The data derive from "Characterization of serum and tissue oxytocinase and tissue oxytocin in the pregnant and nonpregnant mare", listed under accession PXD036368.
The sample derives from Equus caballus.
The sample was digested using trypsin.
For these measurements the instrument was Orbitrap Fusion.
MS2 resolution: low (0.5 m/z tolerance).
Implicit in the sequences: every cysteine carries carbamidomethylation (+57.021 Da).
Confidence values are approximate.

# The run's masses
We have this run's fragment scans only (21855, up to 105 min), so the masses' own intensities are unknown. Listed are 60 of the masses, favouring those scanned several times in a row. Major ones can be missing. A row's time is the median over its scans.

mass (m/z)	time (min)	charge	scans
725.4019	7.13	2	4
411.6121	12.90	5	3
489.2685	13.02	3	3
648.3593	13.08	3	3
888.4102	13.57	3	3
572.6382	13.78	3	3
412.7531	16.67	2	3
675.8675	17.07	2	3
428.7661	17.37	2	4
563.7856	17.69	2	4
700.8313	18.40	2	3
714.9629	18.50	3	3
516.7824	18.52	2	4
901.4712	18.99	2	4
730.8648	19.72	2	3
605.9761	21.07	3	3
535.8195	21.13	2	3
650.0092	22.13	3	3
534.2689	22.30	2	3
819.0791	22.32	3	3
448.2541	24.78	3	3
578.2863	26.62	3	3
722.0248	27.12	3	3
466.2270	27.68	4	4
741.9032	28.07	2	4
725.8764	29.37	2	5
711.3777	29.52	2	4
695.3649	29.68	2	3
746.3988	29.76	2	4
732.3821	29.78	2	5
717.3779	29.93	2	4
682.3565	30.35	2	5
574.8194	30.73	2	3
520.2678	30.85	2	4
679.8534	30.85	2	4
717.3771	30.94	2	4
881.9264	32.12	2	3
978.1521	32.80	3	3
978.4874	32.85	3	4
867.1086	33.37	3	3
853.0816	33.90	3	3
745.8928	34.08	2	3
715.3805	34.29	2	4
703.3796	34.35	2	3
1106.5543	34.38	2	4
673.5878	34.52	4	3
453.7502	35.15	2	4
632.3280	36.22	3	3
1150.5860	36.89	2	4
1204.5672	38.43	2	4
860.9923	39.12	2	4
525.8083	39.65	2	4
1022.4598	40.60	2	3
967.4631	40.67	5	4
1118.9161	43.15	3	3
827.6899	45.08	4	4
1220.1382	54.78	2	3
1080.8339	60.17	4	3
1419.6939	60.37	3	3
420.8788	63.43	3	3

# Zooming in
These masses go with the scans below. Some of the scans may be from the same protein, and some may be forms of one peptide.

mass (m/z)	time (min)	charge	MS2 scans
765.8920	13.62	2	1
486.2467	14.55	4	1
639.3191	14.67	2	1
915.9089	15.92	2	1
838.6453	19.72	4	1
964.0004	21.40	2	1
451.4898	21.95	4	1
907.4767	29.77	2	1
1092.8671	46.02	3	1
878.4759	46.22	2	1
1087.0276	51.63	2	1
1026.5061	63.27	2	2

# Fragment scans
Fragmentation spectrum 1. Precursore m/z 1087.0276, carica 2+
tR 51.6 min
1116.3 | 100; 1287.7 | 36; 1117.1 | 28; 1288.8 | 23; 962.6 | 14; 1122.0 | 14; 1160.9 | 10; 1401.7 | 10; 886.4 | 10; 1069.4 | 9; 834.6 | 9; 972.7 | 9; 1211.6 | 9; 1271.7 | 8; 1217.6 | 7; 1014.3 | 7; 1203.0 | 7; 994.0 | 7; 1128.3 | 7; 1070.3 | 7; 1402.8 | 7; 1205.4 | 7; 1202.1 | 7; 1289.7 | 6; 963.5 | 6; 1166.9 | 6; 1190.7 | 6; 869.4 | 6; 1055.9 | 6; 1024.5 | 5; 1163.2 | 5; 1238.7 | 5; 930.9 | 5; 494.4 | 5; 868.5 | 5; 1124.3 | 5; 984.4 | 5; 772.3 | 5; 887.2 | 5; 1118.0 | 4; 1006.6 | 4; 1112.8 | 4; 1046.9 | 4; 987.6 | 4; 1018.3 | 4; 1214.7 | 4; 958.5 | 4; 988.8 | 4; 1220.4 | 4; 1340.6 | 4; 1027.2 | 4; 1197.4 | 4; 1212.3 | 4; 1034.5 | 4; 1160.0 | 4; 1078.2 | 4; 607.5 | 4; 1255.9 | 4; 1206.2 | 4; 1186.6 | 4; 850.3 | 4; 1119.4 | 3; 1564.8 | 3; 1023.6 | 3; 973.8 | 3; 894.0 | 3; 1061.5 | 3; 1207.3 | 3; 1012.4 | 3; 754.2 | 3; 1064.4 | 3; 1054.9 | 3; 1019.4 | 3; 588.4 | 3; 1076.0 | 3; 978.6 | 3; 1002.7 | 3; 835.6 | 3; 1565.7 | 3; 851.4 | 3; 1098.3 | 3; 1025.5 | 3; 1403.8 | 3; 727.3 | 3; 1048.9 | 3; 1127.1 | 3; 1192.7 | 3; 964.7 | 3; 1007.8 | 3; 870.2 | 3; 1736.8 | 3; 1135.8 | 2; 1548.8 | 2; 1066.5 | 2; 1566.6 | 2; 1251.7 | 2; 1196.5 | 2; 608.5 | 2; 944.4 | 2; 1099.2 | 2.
Likeliest peptide: TM[Oxidation]ADSSYNPEVQNILSFLK (confidence 99%)
Ion assignments: 494.4 = y4, 607.5 = y5, 754.2 = b7-H2O, 772.3 = b7, 834.6 = y7, 835.6 = y7 M+1, 869.4 = b8-NH3, 870.2 = b8-NH3 M+1, 886.4 = b8, 887.2 = b8 M+1, 962.6 = y8, 963.5 = y8 M+1, 1190.7 = y10, 1211.6 = b11, 1287.7 = y11, 1288.8 = y11 M+1, 1401.7 = y12, 1402.8 = y12 M+1, 1548.8 = b14-H2O, 1564.8 = y13, 1565.7 = y13 M+1

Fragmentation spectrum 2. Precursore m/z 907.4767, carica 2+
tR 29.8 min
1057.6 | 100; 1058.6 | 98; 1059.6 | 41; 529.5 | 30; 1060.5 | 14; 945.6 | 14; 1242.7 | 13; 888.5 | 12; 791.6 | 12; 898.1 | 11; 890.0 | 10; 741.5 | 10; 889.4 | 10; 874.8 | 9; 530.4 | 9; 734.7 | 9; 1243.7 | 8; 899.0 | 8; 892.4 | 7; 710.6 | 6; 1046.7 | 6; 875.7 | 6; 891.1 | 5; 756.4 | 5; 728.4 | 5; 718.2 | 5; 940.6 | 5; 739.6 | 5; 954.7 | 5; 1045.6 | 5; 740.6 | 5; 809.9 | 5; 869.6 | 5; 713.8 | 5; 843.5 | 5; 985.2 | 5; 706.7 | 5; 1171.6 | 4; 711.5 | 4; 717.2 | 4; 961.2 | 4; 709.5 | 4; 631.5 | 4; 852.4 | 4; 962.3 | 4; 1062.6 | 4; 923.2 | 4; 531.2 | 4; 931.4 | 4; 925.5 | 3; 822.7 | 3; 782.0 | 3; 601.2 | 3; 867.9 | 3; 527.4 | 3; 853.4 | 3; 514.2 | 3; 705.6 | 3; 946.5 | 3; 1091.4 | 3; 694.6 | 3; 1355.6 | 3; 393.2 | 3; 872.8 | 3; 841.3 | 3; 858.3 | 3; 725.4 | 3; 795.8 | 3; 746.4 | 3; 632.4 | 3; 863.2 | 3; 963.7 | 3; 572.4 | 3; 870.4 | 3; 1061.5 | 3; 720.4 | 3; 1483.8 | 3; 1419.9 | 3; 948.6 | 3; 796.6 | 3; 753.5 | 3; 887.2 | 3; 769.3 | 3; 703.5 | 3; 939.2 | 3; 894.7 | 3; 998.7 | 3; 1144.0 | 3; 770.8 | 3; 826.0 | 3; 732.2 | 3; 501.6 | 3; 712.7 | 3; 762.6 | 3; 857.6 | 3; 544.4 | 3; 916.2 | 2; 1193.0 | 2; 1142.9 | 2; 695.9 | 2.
Likeliest peptide: FPNNVALIAQTGEQPSK (confidence 98%)
Ion assignments: 529.5 = y10^2, 544.4 = a5, 572.4 = b5, 746.4 = y7, 756.4 = b7, 852.4 = b8-NH3, 869.6 = b8, 870.4 = b8 M+1, 940.6 = b9, 945.6 = y9, 946.5 = y9 M+1, 1058.6 = y10, 1059.6 = y10 M+1, 1171.6 = y11, 1242.7 = y12, 1243.7 = y12 M+1, 1355.6 = b13, 1483.8 = b14

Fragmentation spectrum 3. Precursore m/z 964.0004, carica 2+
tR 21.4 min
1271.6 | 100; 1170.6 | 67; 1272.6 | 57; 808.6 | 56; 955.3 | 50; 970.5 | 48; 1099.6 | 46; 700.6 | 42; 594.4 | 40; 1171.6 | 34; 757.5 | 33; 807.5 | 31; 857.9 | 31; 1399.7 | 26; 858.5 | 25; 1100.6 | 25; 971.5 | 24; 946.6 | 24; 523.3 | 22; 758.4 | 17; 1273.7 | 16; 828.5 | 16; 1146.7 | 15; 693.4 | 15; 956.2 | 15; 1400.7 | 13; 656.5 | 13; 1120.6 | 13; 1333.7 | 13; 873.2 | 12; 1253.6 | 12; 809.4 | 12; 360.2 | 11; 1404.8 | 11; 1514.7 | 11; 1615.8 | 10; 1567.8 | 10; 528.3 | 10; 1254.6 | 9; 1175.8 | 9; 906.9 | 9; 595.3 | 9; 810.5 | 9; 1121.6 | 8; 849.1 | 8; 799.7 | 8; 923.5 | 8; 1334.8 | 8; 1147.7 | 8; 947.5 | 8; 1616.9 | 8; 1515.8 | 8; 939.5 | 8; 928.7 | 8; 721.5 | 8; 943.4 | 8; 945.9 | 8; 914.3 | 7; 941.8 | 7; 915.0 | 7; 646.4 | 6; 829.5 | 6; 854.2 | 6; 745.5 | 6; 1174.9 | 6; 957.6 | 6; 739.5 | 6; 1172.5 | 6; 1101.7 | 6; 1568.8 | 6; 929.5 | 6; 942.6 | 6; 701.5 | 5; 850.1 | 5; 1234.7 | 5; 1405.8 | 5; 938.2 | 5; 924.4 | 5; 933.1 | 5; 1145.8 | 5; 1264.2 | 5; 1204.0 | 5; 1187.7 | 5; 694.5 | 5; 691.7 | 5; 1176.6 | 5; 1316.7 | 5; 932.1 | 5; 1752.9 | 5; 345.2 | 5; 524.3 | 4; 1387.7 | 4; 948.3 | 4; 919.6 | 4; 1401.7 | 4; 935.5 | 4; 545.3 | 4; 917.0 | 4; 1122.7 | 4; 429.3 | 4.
Likeliest peptide: VLVTDKTAEYNVAYGQR (confidence 99%)
Ion assignments: 360.2 = y3, 523.3 = y4, 524.3 = y4 M+1, 528.3 = b5, 594.4 = y5, 595.3 = y5 M+1, 656.5 = b6, 693.4 = y6, 694.5 = y6 M+1, 700.6 = y12^2, 739.5 = b7-H2O, 757.5 = b7, 758.4 = b7 M+1, 799.7 = y14-H2O^2, 807.5 = y7, 808.6 = y14^2, 828.5 = b8, 829.5 = b8 M+1, 849.1 = y15-H2O^2, 857.9 = y15^2, 939.5 = b9-H2O, 955.3 = precursor-H2O^2, 957.6 = b9, 970.5 = y8, 971.5 = y8 M+1, 1099.6 = y9, 1100.6 = y9 M+1, 1120.6 = b10, 1121.6 = b10 M+1, 1170.6 = y10, 1171.6 = y10 M+1, 1234.7 = b11, 1253.6 = y11-H2O, 1271.6 = y11, 1272.6 = y11 M+1, 1316.7 = b12-NH3, 1333.7 = b12, 1334.8 = b12 M+1, 1387.7 = b13-NH3, 1399.7 = y12, 1400.7 = y12 M+1, 1404.8 = b13, 1405.8 = b13 M+1, 1514.7 = y13, 1515.8 = y13 M+1, 1567.8 = b14, 1568.8 = b14 M+1, 1615.8 = y14, 1616.9 = y14 M+1, 1752.9 = b16

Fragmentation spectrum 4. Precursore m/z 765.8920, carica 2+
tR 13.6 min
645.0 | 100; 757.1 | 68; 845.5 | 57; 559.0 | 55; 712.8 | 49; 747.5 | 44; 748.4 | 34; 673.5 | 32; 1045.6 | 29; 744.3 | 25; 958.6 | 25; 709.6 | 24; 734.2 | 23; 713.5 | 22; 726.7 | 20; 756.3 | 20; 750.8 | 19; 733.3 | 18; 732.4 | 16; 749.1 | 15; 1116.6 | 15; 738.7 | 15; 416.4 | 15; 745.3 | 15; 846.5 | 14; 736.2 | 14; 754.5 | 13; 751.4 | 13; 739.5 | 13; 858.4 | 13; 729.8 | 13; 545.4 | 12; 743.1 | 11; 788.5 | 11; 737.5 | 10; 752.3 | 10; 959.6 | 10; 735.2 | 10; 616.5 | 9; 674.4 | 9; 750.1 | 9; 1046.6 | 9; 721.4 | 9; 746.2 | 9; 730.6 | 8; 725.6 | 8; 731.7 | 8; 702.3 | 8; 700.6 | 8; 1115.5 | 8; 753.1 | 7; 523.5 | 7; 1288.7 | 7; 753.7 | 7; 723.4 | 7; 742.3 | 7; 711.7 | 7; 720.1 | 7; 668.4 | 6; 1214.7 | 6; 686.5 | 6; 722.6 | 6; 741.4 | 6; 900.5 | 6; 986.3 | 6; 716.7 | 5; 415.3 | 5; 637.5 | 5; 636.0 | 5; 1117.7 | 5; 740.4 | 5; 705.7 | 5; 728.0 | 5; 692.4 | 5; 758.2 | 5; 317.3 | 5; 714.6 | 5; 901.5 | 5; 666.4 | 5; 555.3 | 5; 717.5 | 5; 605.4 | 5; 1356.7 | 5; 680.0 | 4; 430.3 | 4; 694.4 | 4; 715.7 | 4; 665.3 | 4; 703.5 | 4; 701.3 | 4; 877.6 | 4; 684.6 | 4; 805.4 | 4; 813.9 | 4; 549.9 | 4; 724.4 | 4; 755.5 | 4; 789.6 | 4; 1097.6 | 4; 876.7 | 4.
Likeliest peptide: LEGDASLGDKEVAAR (confidence 99%)
Ion assignments: 317.3 = y3, 415.3 = b4, 416.4 = y4, 545.4 = y5, 555.3 = b6-H2O, 559.0 = y11^2, 616.5 = y12^2, 645.0 = y13^2, 668.4 = b7-H2O, 673.5 = y6, 674.4 = y6 M+1, 686.5 = b7, 709.6 = y14^2, 757.1 = precursor-H2O^2, 788.5 = y7, 789.6 = y7 M+1, 845.5 = y8, 846.5 = y8 M+1, 858.4 = b9, 958.6 = y9, 959.6 = y9 M+1, 1045.6 = y10, 1046.6 = y10 M+1, 1097.6 = b11-H2O, 1115.5 = b11, 1116.6 = y11, 1117.7 = y11 M+1, 1288.7 = y13, 1356.7 = b14

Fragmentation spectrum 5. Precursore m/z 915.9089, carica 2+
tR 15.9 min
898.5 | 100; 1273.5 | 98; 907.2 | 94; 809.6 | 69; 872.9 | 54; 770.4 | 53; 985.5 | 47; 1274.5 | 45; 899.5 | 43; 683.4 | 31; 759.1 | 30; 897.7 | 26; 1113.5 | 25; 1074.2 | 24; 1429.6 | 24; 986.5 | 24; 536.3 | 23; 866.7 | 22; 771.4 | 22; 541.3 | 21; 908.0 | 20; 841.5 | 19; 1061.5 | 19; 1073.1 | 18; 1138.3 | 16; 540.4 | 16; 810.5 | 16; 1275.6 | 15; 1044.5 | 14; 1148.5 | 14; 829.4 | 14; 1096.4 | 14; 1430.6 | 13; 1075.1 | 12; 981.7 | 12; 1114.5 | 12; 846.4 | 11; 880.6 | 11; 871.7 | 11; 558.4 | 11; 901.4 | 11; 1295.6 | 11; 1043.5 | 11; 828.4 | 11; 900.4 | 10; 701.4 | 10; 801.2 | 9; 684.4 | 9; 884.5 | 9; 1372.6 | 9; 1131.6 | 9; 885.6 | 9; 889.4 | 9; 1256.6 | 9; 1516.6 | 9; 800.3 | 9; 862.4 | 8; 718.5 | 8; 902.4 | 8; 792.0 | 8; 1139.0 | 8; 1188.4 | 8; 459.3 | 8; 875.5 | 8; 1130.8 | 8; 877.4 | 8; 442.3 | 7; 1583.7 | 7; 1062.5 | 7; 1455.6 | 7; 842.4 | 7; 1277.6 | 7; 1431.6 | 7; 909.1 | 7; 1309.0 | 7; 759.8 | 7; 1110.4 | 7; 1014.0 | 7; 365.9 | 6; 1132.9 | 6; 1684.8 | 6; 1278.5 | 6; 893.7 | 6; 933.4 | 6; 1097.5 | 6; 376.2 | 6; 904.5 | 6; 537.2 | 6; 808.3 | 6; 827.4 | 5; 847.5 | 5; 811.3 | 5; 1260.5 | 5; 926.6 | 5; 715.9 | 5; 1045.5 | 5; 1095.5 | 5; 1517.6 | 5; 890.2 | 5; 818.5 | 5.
Likeliest peptide: VNTSGVCQSGASFCQTK (confidence 99%)
Ion assignments: 376.2 = y3, 442.3 = b5-NH3, 459.3 = b5, 536.3 = y4, 537.2 = y4 M+1, 540.4 = b6-H2O, 541.3 = b6-NH3, 558.4 = b6, 683.4 = y5, 684.4 = y5 M+1, 701.4 = b7-NH3, 718.5 = b7, 759.1 = y14^2, 770.4 = y6, 771.4 = y6 M+1, 809.6 = y15^2, 818.5 = a8, 828.4 = b8-H2O, 829.4 = b8-NH3, 841.5 = y7, 842.4 = y7 M+1, 846.4 = b8, 847.5 = b8 M+1, 866.7 = y16^2, 898.5 = y8, 899.5 = y8 M+1, 907.2 = precursor-H2O^2, 933.4 = b9, 985.5 = y9, 986.5 = y9 M+1, 1043.5 = b11-H2O, 1044.5 = b11-NH3, 1045.5 = b11-NH3 M+1, 1061.5 = b11, 1062.5 = b11 M+1, 1095.5 = y10-H2O, 1113.5 = y10, 1114.5 = y10 M+1, 1148.5 = b12, 1256.6 = y11-NH3, 1273.5 = y11, 1274.5 = y11 M+1, 1277.6 = b13-H2O, 1295.6 = b13, 1372.6 = y12, 1429.6 = y13, 1430.6 = y13 M+1, 1455.6 = b14, 1516.6 = y14, 1517.6 = y14 M+1, 1583.7 = b15, 1684.8 = b16

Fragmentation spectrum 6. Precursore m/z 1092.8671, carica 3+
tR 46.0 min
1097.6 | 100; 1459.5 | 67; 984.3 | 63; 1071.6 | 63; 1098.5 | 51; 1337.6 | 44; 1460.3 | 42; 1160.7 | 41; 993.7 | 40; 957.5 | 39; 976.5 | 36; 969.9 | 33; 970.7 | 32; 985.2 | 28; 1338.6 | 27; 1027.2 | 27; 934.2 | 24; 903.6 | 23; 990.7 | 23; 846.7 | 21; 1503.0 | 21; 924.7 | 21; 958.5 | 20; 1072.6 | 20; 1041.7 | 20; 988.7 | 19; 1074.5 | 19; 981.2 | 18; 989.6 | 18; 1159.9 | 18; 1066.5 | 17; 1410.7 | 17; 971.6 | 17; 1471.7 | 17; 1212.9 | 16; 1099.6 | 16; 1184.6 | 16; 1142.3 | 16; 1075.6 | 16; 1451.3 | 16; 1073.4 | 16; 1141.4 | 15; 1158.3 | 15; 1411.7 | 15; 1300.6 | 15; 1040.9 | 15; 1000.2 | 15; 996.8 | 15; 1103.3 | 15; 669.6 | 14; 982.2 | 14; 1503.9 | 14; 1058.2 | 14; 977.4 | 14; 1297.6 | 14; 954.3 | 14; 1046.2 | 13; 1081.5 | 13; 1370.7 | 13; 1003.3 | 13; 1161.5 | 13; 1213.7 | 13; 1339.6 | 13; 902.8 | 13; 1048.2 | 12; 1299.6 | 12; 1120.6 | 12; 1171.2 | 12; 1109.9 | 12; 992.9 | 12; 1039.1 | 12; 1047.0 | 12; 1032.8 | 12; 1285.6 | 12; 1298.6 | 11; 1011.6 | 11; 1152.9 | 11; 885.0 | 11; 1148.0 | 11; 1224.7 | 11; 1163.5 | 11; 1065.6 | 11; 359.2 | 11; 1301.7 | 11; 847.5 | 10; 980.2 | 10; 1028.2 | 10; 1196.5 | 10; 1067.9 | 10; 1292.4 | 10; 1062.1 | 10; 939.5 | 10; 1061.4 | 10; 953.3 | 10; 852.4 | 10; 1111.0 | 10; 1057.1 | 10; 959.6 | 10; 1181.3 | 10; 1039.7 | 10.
Likeliest peptide: M[Oxidation]QHLNPDPQFIPEQITADINPECLVSPR selected as M+1 (confidence 70%); or MQHLNP[Oxidation]DPQFIPEQITADINPECLVSPR selected as M+1 (confidence 15%)
Ion assignments, taking the likeliest candidate: 359.2 = y3, 846.7 = b14^2, 852.4 = b7, 939.5 = y8-H2O, 957.5 = y8, 958.5 = y8 M+1, 969.9 = y17^2, 1071.6 = y9, 1072.6 = y9 M+1, 1103.3 = b19^2, 1184.6 = y10, 1212.9 = y21^2, 1224.7 = b10, 1299.6 = y11, 1337.6 = b11, 1338.6 = b11 M+1, 1370.7 = y12, 1459.5 = b25^2, 1471.7 = y13, 1503.0 = b26^2

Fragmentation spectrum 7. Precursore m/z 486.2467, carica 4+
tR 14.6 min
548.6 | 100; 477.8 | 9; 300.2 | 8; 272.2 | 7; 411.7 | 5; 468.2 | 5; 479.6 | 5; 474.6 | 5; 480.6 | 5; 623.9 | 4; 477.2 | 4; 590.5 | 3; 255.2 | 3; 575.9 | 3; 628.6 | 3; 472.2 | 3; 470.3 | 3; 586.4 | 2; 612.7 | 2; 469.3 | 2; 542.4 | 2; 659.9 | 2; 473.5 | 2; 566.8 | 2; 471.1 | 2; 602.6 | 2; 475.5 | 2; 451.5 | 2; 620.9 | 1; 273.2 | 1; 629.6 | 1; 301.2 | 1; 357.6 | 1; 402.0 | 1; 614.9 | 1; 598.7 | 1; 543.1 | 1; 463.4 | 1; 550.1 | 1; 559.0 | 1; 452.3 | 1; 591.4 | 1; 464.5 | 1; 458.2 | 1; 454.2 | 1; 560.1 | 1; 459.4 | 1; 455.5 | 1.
Likeliest peptide: WLPVQDSGTEDKKPGER (confidence 98%)
Ion assignments: 272.2 = a2, 300.2 = b2, 548.6 = y15^3 or b10-H2O^2, 586.4 = y5, 659.9 = y12^2

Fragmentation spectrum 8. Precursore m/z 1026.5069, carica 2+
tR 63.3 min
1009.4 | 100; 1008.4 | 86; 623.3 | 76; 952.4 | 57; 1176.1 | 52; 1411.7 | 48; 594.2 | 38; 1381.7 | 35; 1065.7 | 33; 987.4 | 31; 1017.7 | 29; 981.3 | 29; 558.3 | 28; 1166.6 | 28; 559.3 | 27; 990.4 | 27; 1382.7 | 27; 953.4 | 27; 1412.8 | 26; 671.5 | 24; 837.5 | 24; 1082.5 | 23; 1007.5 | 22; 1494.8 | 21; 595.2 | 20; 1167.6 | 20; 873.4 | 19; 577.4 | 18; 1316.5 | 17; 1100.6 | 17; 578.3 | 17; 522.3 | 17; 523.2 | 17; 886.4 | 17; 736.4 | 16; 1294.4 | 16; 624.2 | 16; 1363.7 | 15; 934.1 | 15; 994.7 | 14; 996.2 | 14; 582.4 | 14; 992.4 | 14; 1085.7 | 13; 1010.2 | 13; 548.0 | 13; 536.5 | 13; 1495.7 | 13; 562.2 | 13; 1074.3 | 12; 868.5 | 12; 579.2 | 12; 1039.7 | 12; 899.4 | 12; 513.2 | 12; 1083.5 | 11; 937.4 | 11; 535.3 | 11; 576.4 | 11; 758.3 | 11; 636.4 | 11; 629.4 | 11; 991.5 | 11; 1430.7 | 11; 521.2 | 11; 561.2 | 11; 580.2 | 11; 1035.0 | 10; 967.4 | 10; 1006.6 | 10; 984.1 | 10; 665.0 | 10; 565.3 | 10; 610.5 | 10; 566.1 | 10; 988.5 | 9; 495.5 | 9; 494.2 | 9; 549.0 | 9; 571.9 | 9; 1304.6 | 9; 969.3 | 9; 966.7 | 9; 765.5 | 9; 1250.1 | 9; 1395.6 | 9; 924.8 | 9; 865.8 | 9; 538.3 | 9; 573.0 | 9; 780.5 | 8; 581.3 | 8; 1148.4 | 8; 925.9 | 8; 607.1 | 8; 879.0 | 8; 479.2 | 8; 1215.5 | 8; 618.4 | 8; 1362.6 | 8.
Likeliest peptide: DAEEIISQTIDTITDM[Oxidation]IK (confidence 99%)
Ion assignments: 522.3 = y4, 558.3 = b5, 623.3 = y5, 624.2 = y5 M+1, 736.4 = y6, 758.3 = b7, 837.5 = y7, 868.5 = b8-H2O, 886.4 = b8, 952.4 = y8, 953.4 = y8 M+1, 987.4 = b9, 988.5 = b9 M+1, 1017.7 = precursor-H2O^2, 1065.7 = y9, 1100.6 = b10, 1166.6 = y10, 1167.6 = y10 M+1, 1215.5 = b11, 1316.5 = b12, 1363.7 = y12-H2O, 1381.7 = y12, 1382.7 = y12 M+1, 1411.7 = b13-H2O, 1412.8 = b13-H2O M+1, 1494.8 = y13, 1495.7 = y13 M+1

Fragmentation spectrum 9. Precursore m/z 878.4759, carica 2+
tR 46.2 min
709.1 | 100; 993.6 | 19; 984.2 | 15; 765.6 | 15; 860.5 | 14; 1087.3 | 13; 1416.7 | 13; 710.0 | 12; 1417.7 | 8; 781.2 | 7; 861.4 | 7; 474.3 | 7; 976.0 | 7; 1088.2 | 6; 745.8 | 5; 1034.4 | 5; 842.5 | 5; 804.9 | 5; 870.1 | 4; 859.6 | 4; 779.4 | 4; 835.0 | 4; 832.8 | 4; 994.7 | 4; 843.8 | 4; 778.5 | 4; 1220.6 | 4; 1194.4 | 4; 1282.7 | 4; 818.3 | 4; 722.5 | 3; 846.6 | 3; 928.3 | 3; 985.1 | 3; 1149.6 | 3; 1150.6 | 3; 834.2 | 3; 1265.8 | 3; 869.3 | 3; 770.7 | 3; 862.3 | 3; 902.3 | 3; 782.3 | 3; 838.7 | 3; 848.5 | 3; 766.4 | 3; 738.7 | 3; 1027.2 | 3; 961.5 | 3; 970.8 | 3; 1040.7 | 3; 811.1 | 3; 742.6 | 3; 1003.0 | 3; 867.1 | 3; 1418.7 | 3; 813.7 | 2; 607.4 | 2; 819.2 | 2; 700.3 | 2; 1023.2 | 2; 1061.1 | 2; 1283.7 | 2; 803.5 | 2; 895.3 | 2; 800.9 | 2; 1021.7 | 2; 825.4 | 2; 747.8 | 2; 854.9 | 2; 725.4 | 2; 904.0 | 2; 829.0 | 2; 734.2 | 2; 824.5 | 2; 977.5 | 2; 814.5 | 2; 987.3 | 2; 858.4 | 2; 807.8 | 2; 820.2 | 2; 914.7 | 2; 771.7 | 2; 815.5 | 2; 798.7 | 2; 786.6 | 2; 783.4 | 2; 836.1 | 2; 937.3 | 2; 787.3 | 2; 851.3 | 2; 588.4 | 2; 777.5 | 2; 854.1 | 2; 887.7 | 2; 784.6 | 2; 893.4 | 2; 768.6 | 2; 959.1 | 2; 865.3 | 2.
Likeliest peptide: LLIPVADGM[Oxidation]NEIWLR (confidence 99%)
Ion assignments: 474.3 = y3, 607.4 = b6, 709.1 = y12^2, 722.5 = b7, 765.6 = y13^2, 779.4 = b8, 977.5 = y7, 1034.4 = y8, 1040.7 = b10, 1149.6 = y9, 1220.6 = y10, 1282.7 = b12, 1283.7 = b12 M+1, 1416.7 = y12, 1417.7 = y12 M+1

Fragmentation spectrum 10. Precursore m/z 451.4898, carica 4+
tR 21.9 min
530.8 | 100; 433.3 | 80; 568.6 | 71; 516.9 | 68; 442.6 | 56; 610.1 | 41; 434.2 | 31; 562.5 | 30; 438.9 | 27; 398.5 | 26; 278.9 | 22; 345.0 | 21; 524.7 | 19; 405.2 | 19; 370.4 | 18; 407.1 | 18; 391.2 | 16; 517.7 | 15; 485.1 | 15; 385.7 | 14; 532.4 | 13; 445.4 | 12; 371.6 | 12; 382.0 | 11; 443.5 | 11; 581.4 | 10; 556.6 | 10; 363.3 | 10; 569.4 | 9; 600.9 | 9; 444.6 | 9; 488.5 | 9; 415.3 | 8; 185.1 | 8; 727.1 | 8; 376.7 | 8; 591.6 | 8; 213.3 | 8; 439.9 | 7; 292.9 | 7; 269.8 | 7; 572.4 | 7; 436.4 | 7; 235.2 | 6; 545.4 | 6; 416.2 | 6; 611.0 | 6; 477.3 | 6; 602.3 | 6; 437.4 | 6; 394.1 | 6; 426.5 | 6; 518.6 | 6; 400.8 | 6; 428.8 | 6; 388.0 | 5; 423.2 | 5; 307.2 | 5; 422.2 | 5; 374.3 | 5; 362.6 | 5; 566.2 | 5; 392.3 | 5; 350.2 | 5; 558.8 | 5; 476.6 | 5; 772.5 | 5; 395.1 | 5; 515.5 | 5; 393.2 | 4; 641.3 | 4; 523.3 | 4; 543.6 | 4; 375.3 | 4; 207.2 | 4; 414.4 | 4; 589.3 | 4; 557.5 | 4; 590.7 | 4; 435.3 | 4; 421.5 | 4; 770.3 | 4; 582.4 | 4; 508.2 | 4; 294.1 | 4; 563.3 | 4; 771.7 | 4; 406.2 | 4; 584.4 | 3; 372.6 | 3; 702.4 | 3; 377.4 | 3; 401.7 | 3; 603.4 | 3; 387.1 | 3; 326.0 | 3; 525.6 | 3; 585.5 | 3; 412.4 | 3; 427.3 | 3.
Likeliest peptide: VLHSFGEGVHHLDNLK selected as M+1 (confidence 90%); or DGPGAAAAGAPTAGPRRPGR (confidence 5%)
Ion assignments, taking the likeliest candidate: 185.1 = a2, 213.3 = b2, 345.0 = y9^3, 350.2 = b3, 370.4 = y6^2, 374.3 = y3, 385.7 = b7^2, 405.2 = b8-H2O^2, 407.1 = y11^3, 438.9 = y7^2 or b12^3, 485.1 = y13^3, 488.5 = y8^2, 516.9 = y9^2, 530.8 = y14^3, 532.4 = b10^2, 568.6 = y15^3, 581.4 = y10^2, 600.9 = b11^2 or y11-H2O^2, 602.3 = y5, 610.1 = y11^2, 641.3 = b6, 727.1 = y13^2, 770.3 = b7

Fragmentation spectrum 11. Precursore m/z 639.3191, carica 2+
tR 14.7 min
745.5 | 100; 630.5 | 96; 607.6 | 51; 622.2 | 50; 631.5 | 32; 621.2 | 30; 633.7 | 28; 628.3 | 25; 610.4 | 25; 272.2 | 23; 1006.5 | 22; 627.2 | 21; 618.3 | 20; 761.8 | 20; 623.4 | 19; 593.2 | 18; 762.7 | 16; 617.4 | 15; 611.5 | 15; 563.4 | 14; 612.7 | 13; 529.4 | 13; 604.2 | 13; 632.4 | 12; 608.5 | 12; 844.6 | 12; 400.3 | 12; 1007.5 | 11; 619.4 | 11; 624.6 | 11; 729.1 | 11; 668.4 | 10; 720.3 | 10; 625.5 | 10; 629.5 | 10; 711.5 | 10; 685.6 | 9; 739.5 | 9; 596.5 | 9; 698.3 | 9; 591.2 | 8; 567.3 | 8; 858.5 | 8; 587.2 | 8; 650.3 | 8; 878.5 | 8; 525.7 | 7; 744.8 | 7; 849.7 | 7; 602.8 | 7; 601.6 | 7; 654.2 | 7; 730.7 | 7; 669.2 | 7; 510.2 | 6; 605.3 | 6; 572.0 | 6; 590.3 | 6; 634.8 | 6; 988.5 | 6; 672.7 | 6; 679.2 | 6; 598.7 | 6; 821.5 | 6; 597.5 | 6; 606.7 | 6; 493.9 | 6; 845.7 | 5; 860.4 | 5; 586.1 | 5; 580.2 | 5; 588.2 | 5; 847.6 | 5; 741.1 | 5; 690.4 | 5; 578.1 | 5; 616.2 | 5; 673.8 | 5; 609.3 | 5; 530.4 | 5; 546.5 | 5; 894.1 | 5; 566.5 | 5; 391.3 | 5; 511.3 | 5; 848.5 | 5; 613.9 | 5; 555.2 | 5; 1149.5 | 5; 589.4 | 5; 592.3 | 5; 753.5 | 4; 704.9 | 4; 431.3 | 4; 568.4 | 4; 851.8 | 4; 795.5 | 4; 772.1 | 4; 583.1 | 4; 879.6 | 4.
Likeliest peptide: GYAQM[Oxidation]TPIQPR (confidence 99%)
Ion assignments: 272.2 = y2, 400.3 = y3, 529.4 = y9^2, 567.3 = b5, 610.4 = y5, 630.5 = precursor-H2O^2, 650.3 = b6-H2O, 668.4 = b6, 711.5 = y6, 858.5 = y7, 860.4 = b8-H2O, 878.5 = b8, 879.6 = b8 M+1, 988.5 = b9-H2O, 1006.5 = b9, 1007.5 = b9 M+1

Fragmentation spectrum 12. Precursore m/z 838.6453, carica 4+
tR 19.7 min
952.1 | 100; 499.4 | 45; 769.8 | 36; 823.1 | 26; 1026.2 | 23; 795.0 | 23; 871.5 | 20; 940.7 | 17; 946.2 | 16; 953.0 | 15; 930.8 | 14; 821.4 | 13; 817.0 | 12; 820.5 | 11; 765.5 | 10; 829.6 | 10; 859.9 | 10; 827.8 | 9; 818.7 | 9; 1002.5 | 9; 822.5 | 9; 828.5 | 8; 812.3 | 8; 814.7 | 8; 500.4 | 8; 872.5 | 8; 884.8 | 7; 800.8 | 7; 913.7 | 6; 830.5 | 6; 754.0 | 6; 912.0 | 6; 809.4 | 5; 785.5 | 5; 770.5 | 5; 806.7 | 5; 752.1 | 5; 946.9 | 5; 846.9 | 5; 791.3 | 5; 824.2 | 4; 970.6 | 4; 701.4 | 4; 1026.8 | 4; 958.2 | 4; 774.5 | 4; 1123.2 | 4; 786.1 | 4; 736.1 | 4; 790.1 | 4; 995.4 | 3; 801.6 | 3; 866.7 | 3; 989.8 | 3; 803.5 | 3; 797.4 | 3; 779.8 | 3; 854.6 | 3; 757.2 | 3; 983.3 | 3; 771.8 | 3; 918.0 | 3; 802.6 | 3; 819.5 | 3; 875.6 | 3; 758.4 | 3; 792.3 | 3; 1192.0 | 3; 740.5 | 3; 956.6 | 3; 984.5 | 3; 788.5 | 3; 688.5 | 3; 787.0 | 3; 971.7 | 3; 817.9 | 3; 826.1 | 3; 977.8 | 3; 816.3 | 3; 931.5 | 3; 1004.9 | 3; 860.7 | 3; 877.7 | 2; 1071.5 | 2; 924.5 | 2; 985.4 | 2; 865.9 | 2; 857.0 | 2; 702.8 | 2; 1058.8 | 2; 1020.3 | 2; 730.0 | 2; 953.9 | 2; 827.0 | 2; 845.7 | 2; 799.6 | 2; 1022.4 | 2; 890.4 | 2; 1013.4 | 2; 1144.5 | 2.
Likeliest peptide: FEAGQSHAGVVQYSHNQM[Oxidation]QEHVGLSDPNIR (confidence 99%)
Ion assignments: 499.4 = y4, 500.4 = y4 M+1, 701.4 = y6, 795.0 = b21^3, 814.7 = y7, 820.5 = y14^2, 827.8 = b22^3, 828.5 = b8, 871.5 = y8, 872.5 = y8 M+1, 940.7 = y25^3, 946.2 = y16^2, 952.1 = b26^3, 970.6 = y9, 971.7 = y9 M+1, 1002.5 = y27^3, 1026.2 = y28^3

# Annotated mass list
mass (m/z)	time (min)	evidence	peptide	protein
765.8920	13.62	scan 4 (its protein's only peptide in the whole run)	LEGDASLGDKEVAAR	AHNAK nucleoprotein 2 (A0A5F5PN84) (rests on one peptide)
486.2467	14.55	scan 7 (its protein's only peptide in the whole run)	WLPVQDSGTEDKKPGER	Signal peptidase complex subunit 1 (A0A9L0R1I5) (rests on one peptide)
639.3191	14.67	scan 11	GYAQM[Oxidation]TPIQPR	LAMA5
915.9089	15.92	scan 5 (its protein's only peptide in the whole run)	VNTSGVCQSGASFCQTK	Uncharacterized protein (A0A9L0SPJ1) (rests on one peptide)
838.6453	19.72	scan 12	FEAGQSHAGVVQYSHNQM[Oxidation]QEHVGLSDPNIR	COL6A1
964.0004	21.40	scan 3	VLVTDKTAEYNVAYGQR	COL6A1
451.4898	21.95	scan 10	VLHSFGEGVHHLDNLK selected as M+1	HBB (or a close relative)
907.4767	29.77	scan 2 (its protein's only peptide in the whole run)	FPNNVALIAQTGEQPSK	EPB42 (rests on one peptide)
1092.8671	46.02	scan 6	M[Oxidation]QHLNPDPQFIPEQITADINPECLVSPR selected as M+1 (site uncertain)	FERMT2
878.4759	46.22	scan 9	LLIPVADGM[Oxidation]NEIWLR	FERMT2
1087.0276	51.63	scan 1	TM[Oxidation]ADSSYNPEVQNILSFLK	FERMT2
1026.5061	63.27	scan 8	DAEEIISQTIDTITDM[Oxidation]IK	COL6A1

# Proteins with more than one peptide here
- Scans 1, 6 and 9: 3 peptides of FERM domain containing kindlin 2 (FERMT2, A0A9L0S7S8). These scans cover residues 521-535 and 557-603 of its 758 residues.
- Scans 3, 8 and 12: 3 peptides of Collagen alpha-1(VI) chain (COL6A1, A0A3Q2KM06). These scans cover residues 223-240, 653-682 and 984-1000 of its 1027 residues.